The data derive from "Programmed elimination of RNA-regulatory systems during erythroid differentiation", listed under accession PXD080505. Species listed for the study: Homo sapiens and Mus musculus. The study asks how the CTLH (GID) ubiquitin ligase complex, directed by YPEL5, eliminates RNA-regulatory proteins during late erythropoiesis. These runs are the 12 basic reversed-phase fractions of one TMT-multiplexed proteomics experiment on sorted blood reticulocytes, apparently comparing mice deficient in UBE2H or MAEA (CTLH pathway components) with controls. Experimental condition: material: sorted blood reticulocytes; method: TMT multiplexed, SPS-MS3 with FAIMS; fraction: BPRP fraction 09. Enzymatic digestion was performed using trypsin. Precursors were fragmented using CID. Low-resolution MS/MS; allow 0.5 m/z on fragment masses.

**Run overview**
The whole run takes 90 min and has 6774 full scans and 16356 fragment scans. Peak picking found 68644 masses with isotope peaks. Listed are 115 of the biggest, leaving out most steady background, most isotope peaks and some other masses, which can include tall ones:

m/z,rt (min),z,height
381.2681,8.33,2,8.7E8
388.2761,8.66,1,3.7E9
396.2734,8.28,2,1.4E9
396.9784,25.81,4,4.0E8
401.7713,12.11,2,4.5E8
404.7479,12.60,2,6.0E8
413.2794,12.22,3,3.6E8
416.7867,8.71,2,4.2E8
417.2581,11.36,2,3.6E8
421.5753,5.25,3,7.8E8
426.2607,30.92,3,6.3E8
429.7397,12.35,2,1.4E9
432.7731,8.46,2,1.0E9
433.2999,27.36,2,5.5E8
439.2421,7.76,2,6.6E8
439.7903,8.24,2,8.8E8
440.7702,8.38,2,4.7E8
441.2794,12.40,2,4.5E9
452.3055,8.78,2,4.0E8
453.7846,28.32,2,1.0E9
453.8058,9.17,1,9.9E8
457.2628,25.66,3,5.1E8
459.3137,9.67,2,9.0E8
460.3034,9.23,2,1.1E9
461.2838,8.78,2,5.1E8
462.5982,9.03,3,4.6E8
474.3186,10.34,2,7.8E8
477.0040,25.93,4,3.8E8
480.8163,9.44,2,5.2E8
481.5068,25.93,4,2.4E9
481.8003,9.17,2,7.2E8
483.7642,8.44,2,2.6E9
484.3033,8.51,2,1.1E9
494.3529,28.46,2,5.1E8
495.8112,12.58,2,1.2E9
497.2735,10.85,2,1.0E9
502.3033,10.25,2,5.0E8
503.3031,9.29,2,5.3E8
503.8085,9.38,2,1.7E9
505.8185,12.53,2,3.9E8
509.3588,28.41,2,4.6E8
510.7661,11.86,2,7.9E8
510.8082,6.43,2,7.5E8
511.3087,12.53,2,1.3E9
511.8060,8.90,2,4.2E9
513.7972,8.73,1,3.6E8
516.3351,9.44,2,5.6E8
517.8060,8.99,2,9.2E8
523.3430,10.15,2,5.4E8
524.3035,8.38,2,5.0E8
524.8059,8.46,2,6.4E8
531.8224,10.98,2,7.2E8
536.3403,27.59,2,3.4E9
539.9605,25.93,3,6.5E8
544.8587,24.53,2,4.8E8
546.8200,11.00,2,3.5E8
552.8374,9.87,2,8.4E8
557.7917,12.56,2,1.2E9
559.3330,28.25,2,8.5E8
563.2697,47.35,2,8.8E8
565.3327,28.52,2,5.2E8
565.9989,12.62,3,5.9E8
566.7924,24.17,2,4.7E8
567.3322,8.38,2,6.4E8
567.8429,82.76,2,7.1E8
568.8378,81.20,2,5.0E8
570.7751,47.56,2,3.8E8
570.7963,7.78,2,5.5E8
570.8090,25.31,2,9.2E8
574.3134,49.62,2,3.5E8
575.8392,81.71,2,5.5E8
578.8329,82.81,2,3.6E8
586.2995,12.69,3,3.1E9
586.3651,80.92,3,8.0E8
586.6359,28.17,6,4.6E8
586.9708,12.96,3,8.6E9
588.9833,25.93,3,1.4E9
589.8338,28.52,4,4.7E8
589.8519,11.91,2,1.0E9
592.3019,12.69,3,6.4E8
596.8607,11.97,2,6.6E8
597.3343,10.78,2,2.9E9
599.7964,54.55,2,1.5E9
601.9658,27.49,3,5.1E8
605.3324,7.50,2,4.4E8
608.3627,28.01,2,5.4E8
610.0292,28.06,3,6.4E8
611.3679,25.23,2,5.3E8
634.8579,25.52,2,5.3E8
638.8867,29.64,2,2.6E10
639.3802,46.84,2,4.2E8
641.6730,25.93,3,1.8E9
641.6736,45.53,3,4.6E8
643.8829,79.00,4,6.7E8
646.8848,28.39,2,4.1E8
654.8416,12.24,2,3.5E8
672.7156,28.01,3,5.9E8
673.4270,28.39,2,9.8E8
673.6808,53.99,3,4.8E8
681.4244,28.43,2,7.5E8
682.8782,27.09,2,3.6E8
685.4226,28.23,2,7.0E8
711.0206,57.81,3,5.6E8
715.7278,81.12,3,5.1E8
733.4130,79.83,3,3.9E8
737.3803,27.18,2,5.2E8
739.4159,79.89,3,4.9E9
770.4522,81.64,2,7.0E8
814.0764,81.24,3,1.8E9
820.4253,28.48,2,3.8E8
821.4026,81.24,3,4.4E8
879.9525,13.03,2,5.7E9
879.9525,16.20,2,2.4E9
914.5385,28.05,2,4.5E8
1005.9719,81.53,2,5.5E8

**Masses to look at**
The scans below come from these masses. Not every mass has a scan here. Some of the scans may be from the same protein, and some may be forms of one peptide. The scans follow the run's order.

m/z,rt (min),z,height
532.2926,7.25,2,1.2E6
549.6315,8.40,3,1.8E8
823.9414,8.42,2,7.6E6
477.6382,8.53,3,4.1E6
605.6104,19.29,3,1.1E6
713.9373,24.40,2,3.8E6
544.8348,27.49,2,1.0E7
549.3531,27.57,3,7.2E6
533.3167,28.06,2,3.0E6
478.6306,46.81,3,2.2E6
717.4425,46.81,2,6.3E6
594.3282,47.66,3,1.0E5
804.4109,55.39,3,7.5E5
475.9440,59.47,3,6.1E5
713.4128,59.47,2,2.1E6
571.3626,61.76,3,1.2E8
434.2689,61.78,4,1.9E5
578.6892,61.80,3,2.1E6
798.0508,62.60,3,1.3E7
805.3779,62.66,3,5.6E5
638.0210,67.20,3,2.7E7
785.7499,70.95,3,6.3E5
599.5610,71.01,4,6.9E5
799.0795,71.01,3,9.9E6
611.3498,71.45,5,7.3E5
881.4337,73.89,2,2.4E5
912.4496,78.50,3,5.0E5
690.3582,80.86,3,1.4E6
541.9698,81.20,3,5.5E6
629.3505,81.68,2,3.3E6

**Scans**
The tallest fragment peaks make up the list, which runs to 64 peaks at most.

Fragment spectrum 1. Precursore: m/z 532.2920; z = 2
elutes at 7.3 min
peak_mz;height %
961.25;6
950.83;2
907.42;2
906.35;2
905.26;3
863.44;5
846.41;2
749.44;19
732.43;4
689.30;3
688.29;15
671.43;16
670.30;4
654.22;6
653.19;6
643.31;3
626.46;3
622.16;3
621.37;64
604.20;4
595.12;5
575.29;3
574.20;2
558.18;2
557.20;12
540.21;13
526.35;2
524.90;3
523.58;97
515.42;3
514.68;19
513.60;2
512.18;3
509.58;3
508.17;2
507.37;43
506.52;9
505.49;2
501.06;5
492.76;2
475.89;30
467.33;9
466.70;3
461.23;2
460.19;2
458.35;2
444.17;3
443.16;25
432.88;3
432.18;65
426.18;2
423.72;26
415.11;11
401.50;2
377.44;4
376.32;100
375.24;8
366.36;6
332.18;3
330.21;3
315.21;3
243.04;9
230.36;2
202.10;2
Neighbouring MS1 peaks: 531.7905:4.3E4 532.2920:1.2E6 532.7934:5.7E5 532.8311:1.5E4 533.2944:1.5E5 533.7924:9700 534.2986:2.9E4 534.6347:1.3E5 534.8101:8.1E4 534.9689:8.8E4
Assignment: ISNQNMK(tmt), near certain
Peak identities: y1 +K(tmt) at 376.32, y2 +M at 507.37, y3 +N at 621.37, y4 +Q at 749.44, y4^2+ at 375.24, y5 +N at 863.44, y5^2+ at 432.18, y6^2+ +S at 475.89, b3 +ISN at 315.21, b4 +Q at 443.16, b5 +N at 557.20, b6 +M at 688.29, y4-NH3 at 732.43, y5-NH3 at 846.41, b4-NH3 at 426.18, b5-NH3 at 540.21, b6-H2O at 670.30, b6-NH3 at 671.43, precursor-H2O^2+ at 523.58, y1 iso1 at 377.44, b4 iso1 at 444.17, y2 iso1 at 508.17, b5 iso1 at 558.18, b6 iso1 at 689.30

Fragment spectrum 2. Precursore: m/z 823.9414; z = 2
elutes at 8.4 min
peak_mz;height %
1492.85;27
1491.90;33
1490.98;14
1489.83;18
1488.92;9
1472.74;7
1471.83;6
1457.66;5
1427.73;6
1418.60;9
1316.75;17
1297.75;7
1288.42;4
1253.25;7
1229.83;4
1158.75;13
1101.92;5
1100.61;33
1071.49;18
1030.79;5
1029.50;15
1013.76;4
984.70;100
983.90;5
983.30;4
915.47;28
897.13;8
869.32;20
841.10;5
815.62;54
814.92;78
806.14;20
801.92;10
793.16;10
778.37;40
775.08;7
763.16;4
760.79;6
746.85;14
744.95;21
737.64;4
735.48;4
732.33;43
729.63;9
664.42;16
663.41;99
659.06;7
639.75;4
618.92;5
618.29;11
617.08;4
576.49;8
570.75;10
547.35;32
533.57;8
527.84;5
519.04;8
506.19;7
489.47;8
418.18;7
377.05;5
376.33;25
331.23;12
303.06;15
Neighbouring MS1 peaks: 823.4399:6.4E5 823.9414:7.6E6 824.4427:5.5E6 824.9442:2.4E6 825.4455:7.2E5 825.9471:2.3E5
Assignment: (tmt)-TSEANHDSSLK(tmt), near certain
Peak identities: y1 +K(tmt) at 376.33, y2 +L at 489.47, y3 +S at 576.49, y4 +S at 663.41, y5 +D at 778.37, y6 +H at 915.47, y7 +N at 1029.50, y8 +A at 1100.61, y10 +SE at 1316.75, y10^2+ at 659.06, b1 +(tmt)-T at 331.23, b2 +S at 418.18, b3 +E at 547.35, b4 +A at 618.29, b5 +N at 732.33, b6 +H at 869.32, b8 +DS at 1071.49, precursor-H2O^2+ at 814.92, y4 iso1 at 664.42

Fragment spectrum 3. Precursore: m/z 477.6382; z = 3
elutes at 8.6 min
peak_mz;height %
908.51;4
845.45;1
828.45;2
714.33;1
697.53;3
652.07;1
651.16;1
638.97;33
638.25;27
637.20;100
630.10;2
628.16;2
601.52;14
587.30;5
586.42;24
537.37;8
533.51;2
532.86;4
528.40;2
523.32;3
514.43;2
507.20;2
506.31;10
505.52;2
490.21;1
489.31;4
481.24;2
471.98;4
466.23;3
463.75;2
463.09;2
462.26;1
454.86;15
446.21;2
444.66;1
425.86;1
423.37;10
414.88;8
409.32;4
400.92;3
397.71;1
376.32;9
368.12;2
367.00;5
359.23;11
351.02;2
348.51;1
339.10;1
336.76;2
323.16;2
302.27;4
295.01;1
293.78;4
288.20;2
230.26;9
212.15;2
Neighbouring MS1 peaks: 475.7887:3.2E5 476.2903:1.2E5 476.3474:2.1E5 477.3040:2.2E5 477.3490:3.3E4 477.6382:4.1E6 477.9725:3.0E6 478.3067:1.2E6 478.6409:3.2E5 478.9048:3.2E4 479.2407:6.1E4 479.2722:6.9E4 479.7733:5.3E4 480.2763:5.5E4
Assignment: (tmt)-HRPPQPLK(tmt), near certain
Peak identities: y1 +K(tmt) at 376.32, y2 +L at 489.31, y3 +P at 586.42, y3^2+ at 293.78, y6 +PPQ at 908.51, y6^2+ at 454.86, y7^2+ +R at 532.86, b2 +(tmt)-HR at 523.32, b5 +PPQ at 845.45, b5^2+ at 423.37, b7^2+ +PL at 528.40, b2-NH3 at 506.31, b4^2+ or y1-NH3 at 359.23, y2 iso1 at 490.21, b2-NH3 iso1 at 507.20, y3 iso1 at 587.30

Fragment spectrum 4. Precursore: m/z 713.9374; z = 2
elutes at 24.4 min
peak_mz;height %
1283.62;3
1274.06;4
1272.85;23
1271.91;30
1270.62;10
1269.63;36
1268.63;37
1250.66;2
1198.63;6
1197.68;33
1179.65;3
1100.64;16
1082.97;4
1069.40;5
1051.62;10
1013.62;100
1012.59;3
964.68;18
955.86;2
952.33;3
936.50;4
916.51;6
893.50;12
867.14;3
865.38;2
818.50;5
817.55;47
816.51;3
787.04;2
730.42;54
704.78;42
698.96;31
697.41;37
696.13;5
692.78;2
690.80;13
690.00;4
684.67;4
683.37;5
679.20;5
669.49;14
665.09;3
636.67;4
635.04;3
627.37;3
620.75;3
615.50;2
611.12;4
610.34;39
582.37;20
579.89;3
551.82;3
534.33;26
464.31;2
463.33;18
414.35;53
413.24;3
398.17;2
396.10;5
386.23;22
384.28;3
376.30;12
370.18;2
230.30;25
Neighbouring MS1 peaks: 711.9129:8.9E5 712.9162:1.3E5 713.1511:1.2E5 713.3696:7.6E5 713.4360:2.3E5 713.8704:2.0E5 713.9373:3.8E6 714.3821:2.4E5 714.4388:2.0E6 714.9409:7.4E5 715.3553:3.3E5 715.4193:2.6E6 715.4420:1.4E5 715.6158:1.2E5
Assignment: (tmt)-PSPVSPVASK(tmt), near certain
Peak identities: y1 +K(tmt) at 376.30, y2 +S at 463.33, y3 +A at 534.33, y5 +PV at 730.42, y6 +S at 817.55, y7 +V at 916.51, y8 +P at 1013.62, y9 +S at 1100.64, b2 +(tmt)-PS at 414.35, b4 +PV at 610.34, b5 +S at 697.41, b7 +PV at 893.50, b8 +A at 964.68, b9 +S at 1051.62, y4-H2O at 615.50, a2 at 386.23, a4 at 582.37, a5 at 669.49, precursor-H2O^2+ at 704.78, y2 iso1 at 464.31, y6 iso1 at 818.50

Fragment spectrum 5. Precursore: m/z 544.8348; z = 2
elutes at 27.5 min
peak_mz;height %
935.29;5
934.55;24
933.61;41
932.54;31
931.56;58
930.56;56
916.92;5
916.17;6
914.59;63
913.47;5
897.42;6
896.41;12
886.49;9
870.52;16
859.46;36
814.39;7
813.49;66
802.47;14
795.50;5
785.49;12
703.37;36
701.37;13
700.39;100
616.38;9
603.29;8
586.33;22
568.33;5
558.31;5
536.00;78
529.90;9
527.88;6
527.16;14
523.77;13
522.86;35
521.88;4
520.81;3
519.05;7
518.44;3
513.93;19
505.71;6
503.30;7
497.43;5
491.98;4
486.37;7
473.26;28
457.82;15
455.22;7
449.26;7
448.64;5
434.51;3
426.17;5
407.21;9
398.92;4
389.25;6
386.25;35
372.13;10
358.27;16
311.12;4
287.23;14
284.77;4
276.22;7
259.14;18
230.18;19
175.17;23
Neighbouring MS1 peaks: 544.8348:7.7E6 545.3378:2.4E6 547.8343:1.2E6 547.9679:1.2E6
Assignment: (tmt)-GVSLNLTR, near certain
Peak identities: y1 +R at 175.17, y2 +T at 276.22, y3 +L at 389.25, y4 +N at 503.30, y5 +L at 616.38, y6 +S at 703.37, y7 +V at 802.47, b1 +(tmt)-G at 287.23, b2 +V at 386.25, b3 +S at 473.26, b4 +L at 586.33, b5 +N at 700.39, b6 +L at 813.49, b7 +T at 914.59, y3-NH3 at 372.13, b3-H2O at 455.22, b4-H2O at 568.33, b6-H2O at 795.50, a2 at 358.27, y2-NH3 or a1 at 259.14, a6 or y7-NH3 at 785.49, precursor-H2O^2+ at 536.00, b5 iso1 at 701.37, b6 iso1 at 814.39

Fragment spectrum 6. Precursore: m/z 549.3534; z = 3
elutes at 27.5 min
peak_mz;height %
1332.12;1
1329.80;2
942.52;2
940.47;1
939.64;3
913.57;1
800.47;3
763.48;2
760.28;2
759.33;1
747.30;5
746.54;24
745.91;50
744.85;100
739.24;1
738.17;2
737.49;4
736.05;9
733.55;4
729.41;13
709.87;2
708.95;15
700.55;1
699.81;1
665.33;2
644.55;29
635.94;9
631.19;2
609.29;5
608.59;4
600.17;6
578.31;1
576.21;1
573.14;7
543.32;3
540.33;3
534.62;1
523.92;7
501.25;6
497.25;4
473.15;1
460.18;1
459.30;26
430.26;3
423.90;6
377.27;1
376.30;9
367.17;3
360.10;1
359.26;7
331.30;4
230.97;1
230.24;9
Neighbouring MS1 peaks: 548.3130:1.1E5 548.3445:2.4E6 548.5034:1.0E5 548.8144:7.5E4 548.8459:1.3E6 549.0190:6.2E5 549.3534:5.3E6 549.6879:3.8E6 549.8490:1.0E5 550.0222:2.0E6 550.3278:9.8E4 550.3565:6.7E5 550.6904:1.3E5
Assignment: (tmt)-EAAVEALK(tmt)K(tmt), near certain
Peak identities: y1 +K(tmt) at 376.30, y2 +K(tmt) at 733.55, y3^2+ +L at 423.90, y4^2+ +A at 459.30, y5^2+ +E at 523.92, y8^2+ +AAV at 644.55, b2 +(tmt)-EA at 430.26, b3 +A at 501.25, b5 +VE at 729.41, b6 +A at 800.47, b7 +L at 913.57, a1 at 331.30, precursor-H2O^3+ at 543.32, y1 iso1 at 377.27

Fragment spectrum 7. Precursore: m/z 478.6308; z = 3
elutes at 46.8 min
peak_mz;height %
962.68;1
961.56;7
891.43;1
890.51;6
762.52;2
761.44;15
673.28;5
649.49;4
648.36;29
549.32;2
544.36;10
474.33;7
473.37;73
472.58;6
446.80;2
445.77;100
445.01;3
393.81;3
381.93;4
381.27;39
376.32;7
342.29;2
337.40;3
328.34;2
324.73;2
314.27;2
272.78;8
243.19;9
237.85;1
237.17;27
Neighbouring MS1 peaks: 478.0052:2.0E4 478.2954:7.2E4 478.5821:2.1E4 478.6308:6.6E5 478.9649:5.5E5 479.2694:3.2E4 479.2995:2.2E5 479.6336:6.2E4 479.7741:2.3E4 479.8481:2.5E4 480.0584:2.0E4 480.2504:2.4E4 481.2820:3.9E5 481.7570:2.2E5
Assignment: (tmt)-GVYVIEAPK(tmt), near certain
Peak identities: y1 +K(tmt) at 376.32, y2 +P at 473.37, y2^2+ at 237.17, y3 +A at 544.36, y3^2+ at 272.78, y4 +E at 673.28, y4^2+ at 337.40, y5^2+ +I at 393.81, b3 +(tmt)-GVY at 549.32, b4 +V at 648.36, b5 +I at 761.44, b5^2+ at 381.27, b6 +E at 890.51, b6^2+ at 445.77, b7 +A at 961.56, y4-H2O^2+ at 328.34, y2 iso1 at 474.33, b4 iso1 at 649.49, b5 iso1 at 762.52, b6 iso1 at 891.43, b7 iso1 at 962.68

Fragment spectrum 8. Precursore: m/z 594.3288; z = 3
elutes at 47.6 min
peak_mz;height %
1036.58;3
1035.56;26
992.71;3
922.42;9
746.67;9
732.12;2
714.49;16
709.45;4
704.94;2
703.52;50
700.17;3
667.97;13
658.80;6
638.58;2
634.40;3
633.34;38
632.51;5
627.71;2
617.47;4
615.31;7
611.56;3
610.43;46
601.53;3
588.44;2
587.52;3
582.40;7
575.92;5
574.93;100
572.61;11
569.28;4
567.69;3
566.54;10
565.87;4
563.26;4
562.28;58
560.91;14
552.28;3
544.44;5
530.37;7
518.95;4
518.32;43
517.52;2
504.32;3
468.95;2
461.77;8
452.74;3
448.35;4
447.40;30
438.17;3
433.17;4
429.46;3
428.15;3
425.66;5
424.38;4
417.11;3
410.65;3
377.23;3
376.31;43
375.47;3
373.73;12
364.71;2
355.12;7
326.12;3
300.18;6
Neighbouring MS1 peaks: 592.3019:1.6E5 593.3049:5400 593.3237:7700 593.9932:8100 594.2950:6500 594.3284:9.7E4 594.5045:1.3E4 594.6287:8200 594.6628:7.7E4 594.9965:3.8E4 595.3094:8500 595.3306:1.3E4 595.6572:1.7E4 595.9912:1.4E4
Assignment: (tmt)-IGC(cam)AM(ox)SGLIADAK(tmt), near certain
Peak identities: y1 +K(tmt) at 376.31, y2 +A at 447.40, y3 +D at 562.28, y4 +A at 633.34, y5 +I at 746.67, y5^2+ at 373.73, b7 at 922.42, b7^2+ at 461.77, b8 +L at 1035.56, b8^2+ at 518.32, b9^2+ +I at 574.93, b10^2+ +A at 610.43, b11^2+ +D at 667.97, b12^2+ +A at 703.52, y1 iso1 at 377.23, y2 iso1 at 448.35, y3 iso1 at 563.26, y4 iso1 at 634.40, b8 iso1 at 1036.58

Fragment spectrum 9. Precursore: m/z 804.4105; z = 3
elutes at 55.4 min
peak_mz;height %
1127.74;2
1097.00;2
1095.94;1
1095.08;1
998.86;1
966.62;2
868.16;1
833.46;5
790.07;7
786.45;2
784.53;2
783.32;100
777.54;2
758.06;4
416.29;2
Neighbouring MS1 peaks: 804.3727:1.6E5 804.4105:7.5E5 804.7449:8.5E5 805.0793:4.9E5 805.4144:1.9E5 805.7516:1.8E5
Assignment: (tmt)-SVPM(ox)STVFYPSDGVATEK(tmt), carrying a sodium ion in place of a proton (+21.982 Da) at an undetermined site, toss-up
Peak identities: y6 at 833.46, b2 +(tmt)-SV at 416.29, b12^2+ at 790.07

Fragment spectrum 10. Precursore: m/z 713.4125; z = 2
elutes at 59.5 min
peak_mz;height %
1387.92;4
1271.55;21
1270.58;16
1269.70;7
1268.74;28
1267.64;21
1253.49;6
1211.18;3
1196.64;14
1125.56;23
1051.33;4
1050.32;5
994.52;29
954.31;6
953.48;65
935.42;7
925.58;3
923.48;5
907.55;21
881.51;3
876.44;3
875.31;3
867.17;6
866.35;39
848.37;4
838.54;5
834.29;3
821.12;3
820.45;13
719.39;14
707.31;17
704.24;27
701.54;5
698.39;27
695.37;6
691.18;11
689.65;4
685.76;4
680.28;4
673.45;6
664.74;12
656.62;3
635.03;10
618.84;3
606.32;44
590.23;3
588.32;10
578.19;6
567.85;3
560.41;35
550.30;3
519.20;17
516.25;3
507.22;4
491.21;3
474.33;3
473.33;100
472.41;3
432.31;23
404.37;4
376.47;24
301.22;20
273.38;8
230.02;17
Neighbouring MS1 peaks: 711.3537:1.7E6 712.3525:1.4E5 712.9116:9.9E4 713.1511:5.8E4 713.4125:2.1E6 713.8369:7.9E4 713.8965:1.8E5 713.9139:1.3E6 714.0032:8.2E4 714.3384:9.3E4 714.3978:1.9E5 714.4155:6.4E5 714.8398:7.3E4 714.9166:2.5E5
Assignment: (tmt)-AMSSLFSPK(tmt), near certain
Peak identities: y1 +K(tmt) at 376.47, y2 +P at 473.33, y3 +S at 560.41, y4 +F at 707.31, y5 +L at 820.45, y6 +S at 907.55, y7 +S at 994.52, y8 +M at 1125.56, b1 +(tmt)-A at 301.22, b2 +M at 432.31, b3 +S at 519.20, b4 +S at 606.32, b5 +L at 719.39, b6 +F at 866.35, b7 +S at 953.48, b4-H2O at 588.32, b5-H2O at 701.54, b6-H2O at 848.37, b7-H2O at 935.42, a1 at 273.38, a2 at 404.37, a3 at 491.21, a6 at 838.54, a7 at 925.58, precursor-H2O^2+ at 704.24, y2 iso1 at 474.33, b6 iso1 at 867.17, b7 iso1 at 954.31

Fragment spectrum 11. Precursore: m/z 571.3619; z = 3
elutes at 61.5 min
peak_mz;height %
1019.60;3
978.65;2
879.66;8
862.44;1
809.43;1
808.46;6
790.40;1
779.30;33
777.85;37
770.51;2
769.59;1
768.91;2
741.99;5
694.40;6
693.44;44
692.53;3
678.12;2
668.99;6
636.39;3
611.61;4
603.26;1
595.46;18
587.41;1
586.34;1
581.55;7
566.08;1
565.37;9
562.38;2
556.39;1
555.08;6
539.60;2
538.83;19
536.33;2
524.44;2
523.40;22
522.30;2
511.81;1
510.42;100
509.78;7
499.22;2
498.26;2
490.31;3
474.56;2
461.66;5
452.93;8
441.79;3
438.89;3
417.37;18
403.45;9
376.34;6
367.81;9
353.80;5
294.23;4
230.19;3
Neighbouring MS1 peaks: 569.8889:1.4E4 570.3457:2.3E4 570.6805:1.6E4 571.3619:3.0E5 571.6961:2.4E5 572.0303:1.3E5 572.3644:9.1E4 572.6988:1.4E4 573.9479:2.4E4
Assignment: (tmt)-K(tmt)FVADGIFK(tmt), near certain
Peak identities: y1 +K(tmt) at 376.34, y2 +F at 523.40, y3 +I at 636.39, y4 +G at 693.44, y5 +D at 808.46, y6 +A at 879.66, y7 +V at 978.65, b1^2+ +(tmt)-K(tmt) at 294.23, b2^2+ +F at 367.81, b3^2+ +V at 417.37, b4^2+ +A at 452.93, b5 +D at 1019.60, b5^2+ at 510.42, b6^2+ +G at 538.83, b7^2+ +I at 595.46, b8^2+ +F at 668.99, precursor-H2O^3+ at 565.37, y2 iso1 at 524.44, y4 iso1 at 694.40, y5 iso1 at 809.43

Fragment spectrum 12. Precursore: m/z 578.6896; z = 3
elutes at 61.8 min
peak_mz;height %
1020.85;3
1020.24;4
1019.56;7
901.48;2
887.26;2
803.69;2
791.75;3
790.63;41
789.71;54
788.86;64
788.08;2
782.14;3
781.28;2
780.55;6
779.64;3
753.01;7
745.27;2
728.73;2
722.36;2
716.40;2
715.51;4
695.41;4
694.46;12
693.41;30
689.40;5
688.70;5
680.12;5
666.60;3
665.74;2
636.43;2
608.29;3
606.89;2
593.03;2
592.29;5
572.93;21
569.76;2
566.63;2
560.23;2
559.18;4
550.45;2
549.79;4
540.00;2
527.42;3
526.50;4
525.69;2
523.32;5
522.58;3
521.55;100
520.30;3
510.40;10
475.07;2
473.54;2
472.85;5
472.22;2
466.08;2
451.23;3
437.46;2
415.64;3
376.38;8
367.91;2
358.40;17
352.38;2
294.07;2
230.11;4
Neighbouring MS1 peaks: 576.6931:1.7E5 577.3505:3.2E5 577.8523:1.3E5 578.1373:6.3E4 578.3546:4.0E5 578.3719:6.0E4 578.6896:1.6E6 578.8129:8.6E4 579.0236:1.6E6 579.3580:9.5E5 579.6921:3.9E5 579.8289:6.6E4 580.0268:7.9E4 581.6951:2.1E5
Compared with scan 11, the neutral mass is about 21.98 Da heavier. The peaks in common include that scan's y1, y2, y3 and y4. Moved by the same mass, divided by the ion's charge: scan 11's b5^2+ to 521.55, b6^2+ to 549.79, b8^2+ to 680.12, y6 to 901.48.
Assignment: (tmt)-K(tmt)FVADGIFK(tmt) with a sodium ion in place of a proton (+21.982 Da) (unlocalised), very likely
Peak identities: y1 +K(tmt) at 376.38, y2 +F at 523.32, y3 +I at 636.43, y4 +G at 693.41, y6 +AD(na) at 901.48, y6^2+ at 451.23, b5^2+ at 521.55, b6^2+ +G at 549.79, b8^2+ +IF at 680.12, y1-H2O at 358.40, precursor-H2O^3+ at 572.93, y4 iso1 at 694.46

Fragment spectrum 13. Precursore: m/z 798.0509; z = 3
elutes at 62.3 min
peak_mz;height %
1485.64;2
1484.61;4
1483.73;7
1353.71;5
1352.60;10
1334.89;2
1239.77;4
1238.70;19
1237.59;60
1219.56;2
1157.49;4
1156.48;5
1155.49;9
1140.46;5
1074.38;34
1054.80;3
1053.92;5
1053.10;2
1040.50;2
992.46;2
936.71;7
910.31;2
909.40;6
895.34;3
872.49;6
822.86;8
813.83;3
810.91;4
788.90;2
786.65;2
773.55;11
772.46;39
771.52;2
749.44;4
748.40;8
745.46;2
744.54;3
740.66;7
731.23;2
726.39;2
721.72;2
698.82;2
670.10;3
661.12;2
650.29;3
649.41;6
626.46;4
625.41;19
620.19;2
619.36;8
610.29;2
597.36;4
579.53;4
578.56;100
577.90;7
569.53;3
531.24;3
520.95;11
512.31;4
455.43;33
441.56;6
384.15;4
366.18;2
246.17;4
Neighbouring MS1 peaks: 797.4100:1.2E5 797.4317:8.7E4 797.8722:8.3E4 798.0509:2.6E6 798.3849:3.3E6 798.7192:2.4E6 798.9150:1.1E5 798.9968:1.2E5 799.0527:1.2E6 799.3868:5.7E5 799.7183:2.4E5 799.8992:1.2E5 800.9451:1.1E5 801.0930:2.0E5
Assignment: (tmt)-GPQLFHMDPSGTFVQC(cam)DAR, near certain
Peak identities: y2 +AR at 246.17, y5 +QC(cam)D at 649.41, y6 +V at 748.40, y7 +F at 895.34, y10 +SGT at 1140.46, y11 +P at 1237.59, y11^2+ at 619.36, y12 +D at 1352.60, y13 +M at 1483.73, y14^2+ +H at 810.91, b2 +(tmt)-GP at 384.15, b3 +Q at 512.31, b4 +L at 625.41, b5 +F at 772.46, b6 +H at 909.40, b6^2+ at 455.43, b7 +M at 1040.50, b7^2+ at 520.95, b8 +D at 1155.49, b8^2+ at 578.56, b11^2+ +PSG at 698.82, b13^2+ +TF at 822.86, b14^2+ +V at 872.49, b15^2+ +Q at 936.71, b17^2+ +C(cam)D at 1074.38, b4 iso1 at 626.46, y5 iso1 at 650.29, b5 iso1 at 773.55, b6 iso1 at 910.31, b8 iso1 at 1156.48, y11 iso1 at 1238.70, y12 iso1 at 1353.71, y13 iso1 at 1484.61

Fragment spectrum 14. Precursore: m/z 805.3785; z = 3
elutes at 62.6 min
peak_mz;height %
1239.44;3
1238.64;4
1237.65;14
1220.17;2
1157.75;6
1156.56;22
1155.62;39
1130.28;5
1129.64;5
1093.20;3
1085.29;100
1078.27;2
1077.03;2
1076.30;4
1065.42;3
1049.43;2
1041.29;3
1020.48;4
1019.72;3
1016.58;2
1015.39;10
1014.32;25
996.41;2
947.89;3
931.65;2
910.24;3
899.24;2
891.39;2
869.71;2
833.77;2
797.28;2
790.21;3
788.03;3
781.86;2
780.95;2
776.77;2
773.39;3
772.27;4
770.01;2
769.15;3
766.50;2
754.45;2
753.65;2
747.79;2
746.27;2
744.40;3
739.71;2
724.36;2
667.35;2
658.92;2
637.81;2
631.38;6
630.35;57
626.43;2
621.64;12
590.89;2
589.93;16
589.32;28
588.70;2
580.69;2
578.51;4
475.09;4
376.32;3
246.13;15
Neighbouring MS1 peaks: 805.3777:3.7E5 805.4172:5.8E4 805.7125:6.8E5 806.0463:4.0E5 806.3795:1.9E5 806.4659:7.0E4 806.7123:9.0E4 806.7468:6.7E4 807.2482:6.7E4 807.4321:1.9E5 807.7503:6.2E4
Assignment: no peptide assigned

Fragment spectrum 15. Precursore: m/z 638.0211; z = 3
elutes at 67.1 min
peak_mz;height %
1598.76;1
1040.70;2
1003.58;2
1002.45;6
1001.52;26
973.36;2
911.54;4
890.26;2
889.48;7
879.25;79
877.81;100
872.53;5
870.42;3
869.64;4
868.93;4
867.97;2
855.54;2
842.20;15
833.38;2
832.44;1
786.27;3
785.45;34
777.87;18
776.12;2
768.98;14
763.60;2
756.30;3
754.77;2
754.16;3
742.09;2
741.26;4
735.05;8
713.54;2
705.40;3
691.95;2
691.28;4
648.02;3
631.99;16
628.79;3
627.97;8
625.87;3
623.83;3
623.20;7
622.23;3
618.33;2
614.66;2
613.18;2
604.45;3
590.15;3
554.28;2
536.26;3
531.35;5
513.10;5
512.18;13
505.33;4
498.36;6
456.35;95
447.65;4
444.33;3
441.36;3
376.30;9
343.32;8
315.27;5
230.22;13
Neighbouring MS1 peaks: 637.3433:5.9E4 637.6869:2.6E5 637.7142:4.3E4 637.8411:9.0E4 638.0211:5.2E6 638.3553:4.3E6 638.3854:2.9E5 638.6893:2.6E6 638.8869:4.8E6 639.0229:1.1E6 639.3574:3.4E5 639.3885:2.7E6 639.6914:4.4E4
Assignment: unknown

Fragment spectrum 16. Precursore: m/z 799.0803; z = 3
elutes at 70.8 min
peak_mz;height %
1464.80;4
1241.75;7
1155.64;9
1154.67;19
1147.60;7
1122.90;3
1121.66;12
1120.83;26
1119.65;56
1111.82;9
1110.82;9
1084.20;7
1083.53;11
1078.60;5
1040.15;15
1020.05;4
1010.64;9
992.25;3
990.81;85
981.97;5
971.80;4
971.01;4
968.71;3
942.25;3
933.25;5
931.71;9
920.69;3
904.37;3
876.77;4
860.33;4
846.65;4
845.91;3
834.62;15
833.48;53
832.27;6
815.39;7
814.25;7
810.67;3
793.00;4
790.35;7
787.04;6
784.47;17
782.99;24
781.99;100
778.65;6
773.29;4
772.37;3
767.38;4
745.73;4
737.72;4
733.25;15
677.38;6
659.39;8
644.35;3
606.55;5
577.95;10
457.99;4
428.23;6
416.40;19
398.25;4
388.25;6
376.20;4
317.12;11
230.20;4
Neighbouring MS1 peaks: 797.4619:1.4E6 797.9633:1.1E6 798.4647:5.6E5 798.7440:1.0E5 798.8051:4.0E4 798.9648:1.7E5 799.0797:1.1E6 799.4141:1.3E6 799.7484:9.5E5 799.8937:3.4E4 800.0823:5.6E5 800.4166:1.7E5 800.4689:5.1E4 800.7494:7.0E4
Assignment: (tmt)-SVPMSTVFYPSDGVATEK(tmt) with a sodium ion in place of a proton (+21.982 Da); the site is not settled, very likely
Peak identities: y1 +K(tmt) at 376.20, y3 +TE at 606.55, y4 +A at 677.38, y6 +GV at 833.48, y9 +PSD(na) at 1154.67, y9^2+ at 577.95, y11 +FY at 1464.80, y11^2+ at 733.25, y14^2+ +STV at 876.77, y15^2+ +M at 942.25, y16^2+ +P at 990.81, y17^2+ +V at 1040.15, b1 +(tmt)-S at 317.12, b2 +V at 416.40, b4 +PM at 644.35, b7 +STV at 931.71, b8 +F at 1078.60, b9 +Y at 1241.75, b12^2+ +PSD(na) at 781.99, b13^2+ +G at 810.67, b17^2+ at 1010.64, b2-H2O at 398.25, y10^2+ or y4-H2O at 659.39, y6 iso1 at 834.62, y9 iso1 at 1155.64

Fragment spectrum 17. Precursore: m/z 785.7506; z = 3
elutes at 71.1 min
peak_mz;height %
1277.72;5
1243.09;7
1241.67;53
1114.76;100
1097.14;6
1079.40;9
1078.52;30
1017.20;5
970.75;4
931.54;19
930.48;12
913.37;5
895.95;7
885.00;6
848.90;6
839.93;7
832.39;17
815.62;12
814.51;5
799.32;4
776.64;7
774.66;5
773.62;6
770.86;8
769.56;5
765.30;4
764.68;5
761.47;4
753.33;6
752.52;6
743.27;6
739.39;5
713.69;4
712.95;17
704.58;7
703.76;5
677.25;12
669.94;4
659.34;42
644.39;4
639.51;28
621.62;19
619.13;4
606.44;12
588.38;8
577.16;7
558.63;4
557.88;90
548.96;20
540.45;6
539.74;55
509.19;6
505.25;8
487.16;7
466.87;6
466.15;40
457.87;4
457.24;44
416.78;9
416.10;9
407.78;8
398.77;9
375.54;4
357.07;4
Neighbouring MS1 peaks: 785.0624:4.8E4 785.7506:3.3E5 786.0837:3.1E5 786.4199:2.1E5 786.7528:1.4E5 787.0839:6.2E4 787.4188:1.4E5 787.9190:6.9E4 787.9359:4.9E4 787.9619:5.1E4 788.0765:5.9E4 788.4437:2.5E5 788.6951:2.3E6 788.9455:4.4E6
Assignment: no peptide assigned

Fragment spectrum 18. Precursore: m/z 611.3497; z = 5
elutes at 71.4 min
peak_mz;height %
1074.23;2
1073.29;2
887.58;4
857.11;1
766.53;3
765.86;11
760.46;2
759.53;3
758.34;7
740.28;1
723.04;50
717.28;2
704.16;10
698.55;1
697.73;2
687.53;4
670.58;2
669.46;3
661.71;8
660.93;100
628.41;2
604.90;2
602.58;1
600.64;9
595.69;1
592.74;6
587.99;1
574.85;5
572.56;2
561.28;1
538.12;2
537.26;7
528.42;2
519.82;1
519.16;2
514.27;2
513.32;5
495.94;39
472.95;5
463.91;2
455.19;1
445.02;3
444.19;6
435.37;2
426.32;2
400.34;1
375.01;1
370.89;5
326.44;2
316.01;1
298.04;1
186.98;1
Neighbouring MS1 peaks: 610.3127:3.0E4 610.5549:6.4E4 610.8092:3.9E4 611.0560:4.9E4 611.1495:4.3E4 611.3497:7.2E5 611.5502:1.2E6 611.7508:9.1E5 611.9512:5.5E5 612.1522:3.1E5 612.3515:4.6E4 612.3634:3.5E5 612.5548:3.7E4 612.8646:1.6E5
Assignment: (tmt)-GLLSSAEGEPAVPVLSN(deam)HRPPQPLK(tmt), toss-up; (tmt)-GLLSSAEGEPAVPVLSNHRPPQ(deam)PLK(tmt), long shot
Too few site-determining ions to place the modification firmly.
Peak identities (first sequence): y16^3+ at 660.93, y17^3+ +E at 704.16, y18^3+ +G at 723.04, y19^3+ +E at 765.86, b3 +(tmt)-GLL at 513.32, b4 +S at 600.64, b5 +S at 687.53, b6 +A at 758.34, b7 +E at 887.58, b5-H2O at 669.46, b3 iso1 at 514.27, b5-H2O iso1 at 670.58, b6 iso1 at 759.53

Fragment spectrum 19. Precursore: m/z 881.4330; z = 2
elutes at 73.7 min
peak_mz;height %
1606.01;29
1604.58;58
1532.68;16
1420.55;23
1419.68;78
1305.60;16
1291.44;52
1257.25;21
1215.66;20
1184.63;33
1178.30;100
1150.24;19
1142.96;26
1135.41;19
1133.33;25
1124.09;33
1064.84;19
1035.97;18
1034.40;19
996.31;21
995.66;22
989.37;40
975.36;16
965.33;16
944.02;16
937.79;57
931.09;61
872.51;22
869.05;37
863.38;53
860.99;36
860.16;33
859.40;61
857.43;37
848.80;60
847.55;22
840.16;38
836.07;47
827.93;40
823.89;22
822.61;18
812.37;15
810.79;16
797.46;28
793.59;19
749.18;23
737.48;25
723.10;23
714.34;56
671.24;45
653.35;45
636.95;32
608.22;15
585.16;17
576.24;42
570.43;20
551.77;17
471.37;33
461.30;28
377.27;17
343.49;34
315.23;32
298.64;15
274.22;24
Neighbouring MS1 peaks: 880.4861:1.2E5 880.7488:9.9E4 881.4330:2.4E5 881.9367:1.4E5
Assignment: (tmt)-LQISFFC(cam)SSQC(cam)R, near certain
Peak identities: y5 at 636.95, y6 +C(cam) at 797.46, y9 +SFF at 1178.30, y10 +I at 1291.44, y11 +Q at 1419.68, b2 +(tmt)-LQ at 471.37, b4 +IS at 671.24, b6 +FF at 965.33, b4-H2O at 653.35, a1 at 315.23, precursor-H2O^2+ at 872.51, y11 iso1 at 1420.55

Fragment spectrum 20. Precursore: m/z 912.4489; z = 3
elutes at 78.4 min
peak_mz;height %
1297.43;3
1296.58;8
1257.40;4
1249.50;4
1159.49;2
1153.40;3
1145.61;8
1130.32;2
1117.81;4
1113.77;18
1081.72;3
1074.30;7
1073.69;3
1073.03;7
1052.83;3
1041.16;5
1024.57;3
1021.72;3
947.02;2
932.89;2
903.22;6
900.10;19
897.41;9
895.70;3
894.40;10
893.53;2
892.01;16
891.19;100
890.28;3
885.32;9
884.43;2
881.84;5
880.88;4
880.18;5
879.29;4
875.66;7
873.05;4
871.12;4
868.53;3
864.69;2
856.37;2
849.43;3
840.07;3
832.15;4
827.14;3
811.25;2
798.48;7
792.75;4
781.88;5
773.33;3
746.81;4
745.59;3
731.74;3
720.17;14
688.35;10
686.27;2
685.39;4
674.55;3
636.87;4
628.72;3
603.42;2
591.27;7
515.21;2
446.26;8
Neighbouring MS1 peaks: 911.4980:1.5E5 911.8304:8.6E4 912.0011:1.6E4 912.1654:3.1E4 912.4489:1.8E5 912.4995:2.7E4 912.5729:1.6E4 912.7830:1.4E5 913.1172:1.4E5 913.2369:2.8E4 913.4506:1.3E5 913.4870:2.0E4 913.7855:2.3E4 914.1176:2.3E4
Assignment: (tmt)-FVDGLM(ox)IHSGDPVNYYVDTAVR, carrying a sodium ion in place of a proton (+21.982 Da) at an undetermined site, toss-up
Peak identities: y4 at 446.26, y11 at 1296.58, y19^2+ at 1073.03, b3 +(tmt)-FVD at 591.27, b11^2+ at 720.17, b18^2+ at 1145.61, y11 iso1 at 1297.43

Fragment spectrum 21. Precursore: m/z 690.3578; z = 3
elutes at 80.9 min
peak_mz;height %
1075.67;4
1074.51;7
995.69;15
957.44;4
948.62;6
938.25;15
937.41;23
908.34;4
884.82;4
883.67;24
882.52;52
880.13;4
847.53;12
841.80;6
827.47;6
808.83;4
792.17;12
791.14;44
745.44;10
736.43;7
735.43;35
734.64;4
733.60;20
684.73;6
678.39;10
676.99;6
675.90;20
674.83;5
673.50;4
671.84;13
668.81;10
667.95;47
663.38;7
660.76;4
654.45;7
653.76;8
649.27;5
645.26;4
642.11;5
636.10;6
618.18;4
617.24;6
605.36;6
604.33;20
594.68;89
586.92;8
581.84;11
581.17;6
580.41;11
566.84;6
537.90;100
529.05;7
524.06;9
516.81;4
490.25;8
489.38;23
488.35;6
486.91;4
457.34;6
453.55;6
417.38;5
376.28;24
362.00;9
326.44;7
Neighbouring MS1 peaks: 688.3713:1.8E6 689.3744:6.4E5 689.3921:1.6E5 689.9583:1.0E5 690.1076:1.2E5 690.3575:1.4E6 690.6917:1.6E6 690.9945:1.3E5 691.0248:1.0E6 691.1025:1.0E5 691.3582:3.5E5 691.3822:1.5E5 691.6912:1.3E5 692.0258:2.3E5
Assignment: (tmt)-DWNYEHLFMDIK(tmt), near certain
Peak identities: y1 +K(tmt) at 376.28, y2 +I at 489.38, y3 +D at 604.33, y4 +M at 735.43, y5 +F at 882.52, y6 +L at 995.69, y7^2+ +H at 566.84, b3 +(tmt)-DWN at 645.26, b5 +YE at 937.41, b6 +H at 1074.51, b6^2+ at 537.90, b7^2+ +L at 594.68, b8^2+ +F at 667.95, b9^2+ +M at 733.60, b10^2+ +D at 791.14, b11^2+ +I at 847.53, a3 at 617.24, y2 iso1 at 490.25, y3 iso1 at 605.36, y4 iso1 at 736.43, y5 iso1 at 883.67, b5 iso1 at 938.25, b6 iso1 at 1075.67

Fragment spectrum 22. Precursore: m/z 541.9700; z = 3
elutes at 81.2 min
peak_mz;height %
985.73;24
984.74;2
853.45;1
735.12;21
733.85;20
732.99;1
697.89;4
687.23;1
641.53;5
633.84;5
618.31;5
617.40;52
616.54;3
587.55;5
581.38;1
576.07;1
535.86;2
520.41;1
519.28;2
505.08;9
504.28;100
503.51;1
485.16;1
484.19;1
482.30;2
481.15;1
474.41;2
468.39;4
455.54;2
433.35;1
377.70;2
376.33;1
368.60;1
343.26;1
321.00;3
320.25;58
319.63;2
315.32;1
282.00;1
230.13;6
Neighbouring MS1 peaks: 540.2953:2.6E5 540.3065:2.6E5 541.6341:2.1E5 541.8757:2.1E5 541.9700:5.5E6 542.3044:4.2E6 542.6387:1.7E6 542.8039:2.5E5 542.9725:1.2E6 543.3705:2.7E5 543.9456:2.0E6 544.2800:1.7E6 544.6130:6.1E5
Assignment: (tmt)-IMLPWDPSGK(tmt) and a sodium ion in place of a proton (+21.982 Da), position not fixed by the fragments, very likely
Peak identities: y4 at 617.40, y9^2+ at 641.53, b3 +(tmt)-IML at 587.55, b6^2+ +PWD(na) at 504.28, y4 iso1 at 618.31

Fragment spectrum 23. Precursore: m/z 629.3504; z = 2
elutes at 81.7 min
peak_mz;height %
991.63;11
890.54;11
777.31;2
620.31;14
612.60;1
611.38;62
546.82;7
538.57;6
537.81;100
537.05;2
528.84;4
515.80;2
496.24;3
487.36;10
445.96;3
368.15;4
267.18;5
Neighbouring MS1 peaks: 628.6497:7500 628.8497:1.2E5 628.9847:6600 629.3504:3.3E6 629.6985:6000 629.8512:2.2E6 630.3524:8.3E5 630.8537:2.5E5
Assignment: (tmt)-AVFTEITTF, very likely
Peak identities: y2 +TF at 267.18, y3 +T at 368.15, b5 at 777.31, b6 +I at 890.54, b7 +T at 991.63, precursor-H2O^2+ at 620.31

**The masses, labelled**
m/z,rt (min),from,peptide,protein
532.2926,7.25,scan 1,ISNQNMK(tmt),Rnf213
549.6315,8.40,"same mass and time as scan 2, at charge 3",(tmt)-TSEANHDSSLK(tmt),Ca1
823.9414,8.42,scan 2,(tmt)-TSEANHDSSLK(tmt),Ca1
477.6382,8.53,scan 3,(tmt)-HRPPQPLK(tmt),Ca1 (or a close relative)
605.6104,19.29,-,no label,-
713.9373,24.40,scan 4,(tmt)-PSPVSPVASK(tmt),Rnf213
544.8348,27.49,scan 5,(tmt)-GVSLNLTR,Dyrk1a (or a close relative)
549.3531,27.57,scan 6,(tmt)-EAAVEALK(tmt)K(tmt),Nqo1
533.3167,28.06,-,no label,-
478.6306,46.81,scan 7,(tmt)-GVYVIEAPK(tmt),Rnf213
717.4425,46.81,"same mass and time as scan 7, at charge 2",(tmt)-GVYVIEAPK(tmt),Rnf213
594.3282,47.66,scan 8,(tmt)-IGC(cam)AM(ox)SGLIADAK(tmt),Psma5
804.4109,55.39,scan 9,"(tmt)-SVPM(ox)STVFYPSDGVATEK(tmt) plus a sodium ion in place of a proton (+21.982 Da), site not determined (only a guess)","Tkt, if the peptide is right"
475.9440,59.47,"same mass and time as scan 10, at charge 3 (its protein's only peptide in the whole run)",(tmt)-AMSSLFSPK(tmt),Sars1 (rests on one peptide)
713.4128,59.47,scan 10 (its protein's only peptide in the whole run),(tmt)-AMSSLFSPK(tmt),Sars1 (rests on one peptide)
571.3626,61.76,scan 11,(tmt)-K(tmt)FVADGIFK(tmt),Rps3
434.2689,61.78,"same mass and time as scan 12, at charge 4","(tmt)-K(tmt)FVADGIFK(tmt) and a sodium ion in place of a proton (+21.982 Da), position not fixed by the fragments",Rps3
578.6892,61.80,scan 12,"(tmt)-K(tmt)FVADGIFK(tmt) plus a sodium ion in place of a proton (+21.982 Da), site not determined",Rps3
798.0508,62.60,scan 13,(tmt)-GPQLFHMDPSGTFVQC(cam)DAR,Psma5
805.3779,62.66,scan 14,no label,-
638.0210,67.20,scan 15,no label,-
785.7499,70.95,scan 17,no label,-
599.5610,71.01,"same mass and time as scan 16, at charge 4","(tmt)-SVPMSTVFYPSDGVATEK(tmt), carrying a sodium ion in place of a proton (+21.982 Da) at an undetermined site",Tkt
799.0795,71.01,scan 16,"(tmt)-SVPMSTVFYPSDGVATEK(tmt) and a sodium ion in place of a proton (+21.982 Da), position not fixed by the fragments",Tkt
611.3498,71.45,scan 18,(tmt)-GLLSSAEGEPAVPVLSN(deam)HRPPQPLK(tmt) (uncertain),"Ca1, if the peptide is right"
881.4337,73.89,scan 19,(tmt)-LQISFFC(cam)SSQC(cam)R,Rnf213
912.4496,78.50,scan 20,"(tmt)-FVDGLM(ox)IHSGDPVNYYVDTAVR and a sodium ion in place of a proton (+21.982 Da), position not fixed by the fragments (only a guess)","Rps3, if the peptide is right"
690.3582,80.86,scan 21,(tmt)-DWNYEHLFMDIK(tmt),Rnf213
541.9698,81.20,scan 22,(tmt)-IMLPWDPSGK(tmt) with a sodium ion in place of a proton (+21.982 Da); the site is not settled,Rps3
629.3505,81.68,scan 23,(tmt)-AVFTEITTF,Rnf213

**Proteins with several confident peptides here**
- Scans 1, 4, 7, 19, 21 and 23: 6 peptides of E3 ubiquitin-protein ligase RNF213 (Rnf213, E9Q555). These scans cover residues 270-279, 778-784, 945-956, 1507-1515, 3272-3280 and 4927-4938 of its 5148 residues.
- Scans 2 and 3: 2 peptides of Carbonic anhydrase 1 (Ca1, P13634). These scans cover residues 36-46 and 246-253 of its 261 residues. 1 of the peptides could also come from a close relative. Scan 18 may belong here too.
- Scans 8 and 13: 2 peptides of Proteasome subunit alpha type-5 (Psma5, Q9Z2U1). These scans cover residues 74-86 and 150-168 of its 241 residues.
- Scans 11, 12 and 22: 2 peptides of Small ribosomal subunit protein uS3 (Rps3, P62908). These scans cover residues 10-18 and 188-197 of its 243 residues. Scan 20 may belong here too.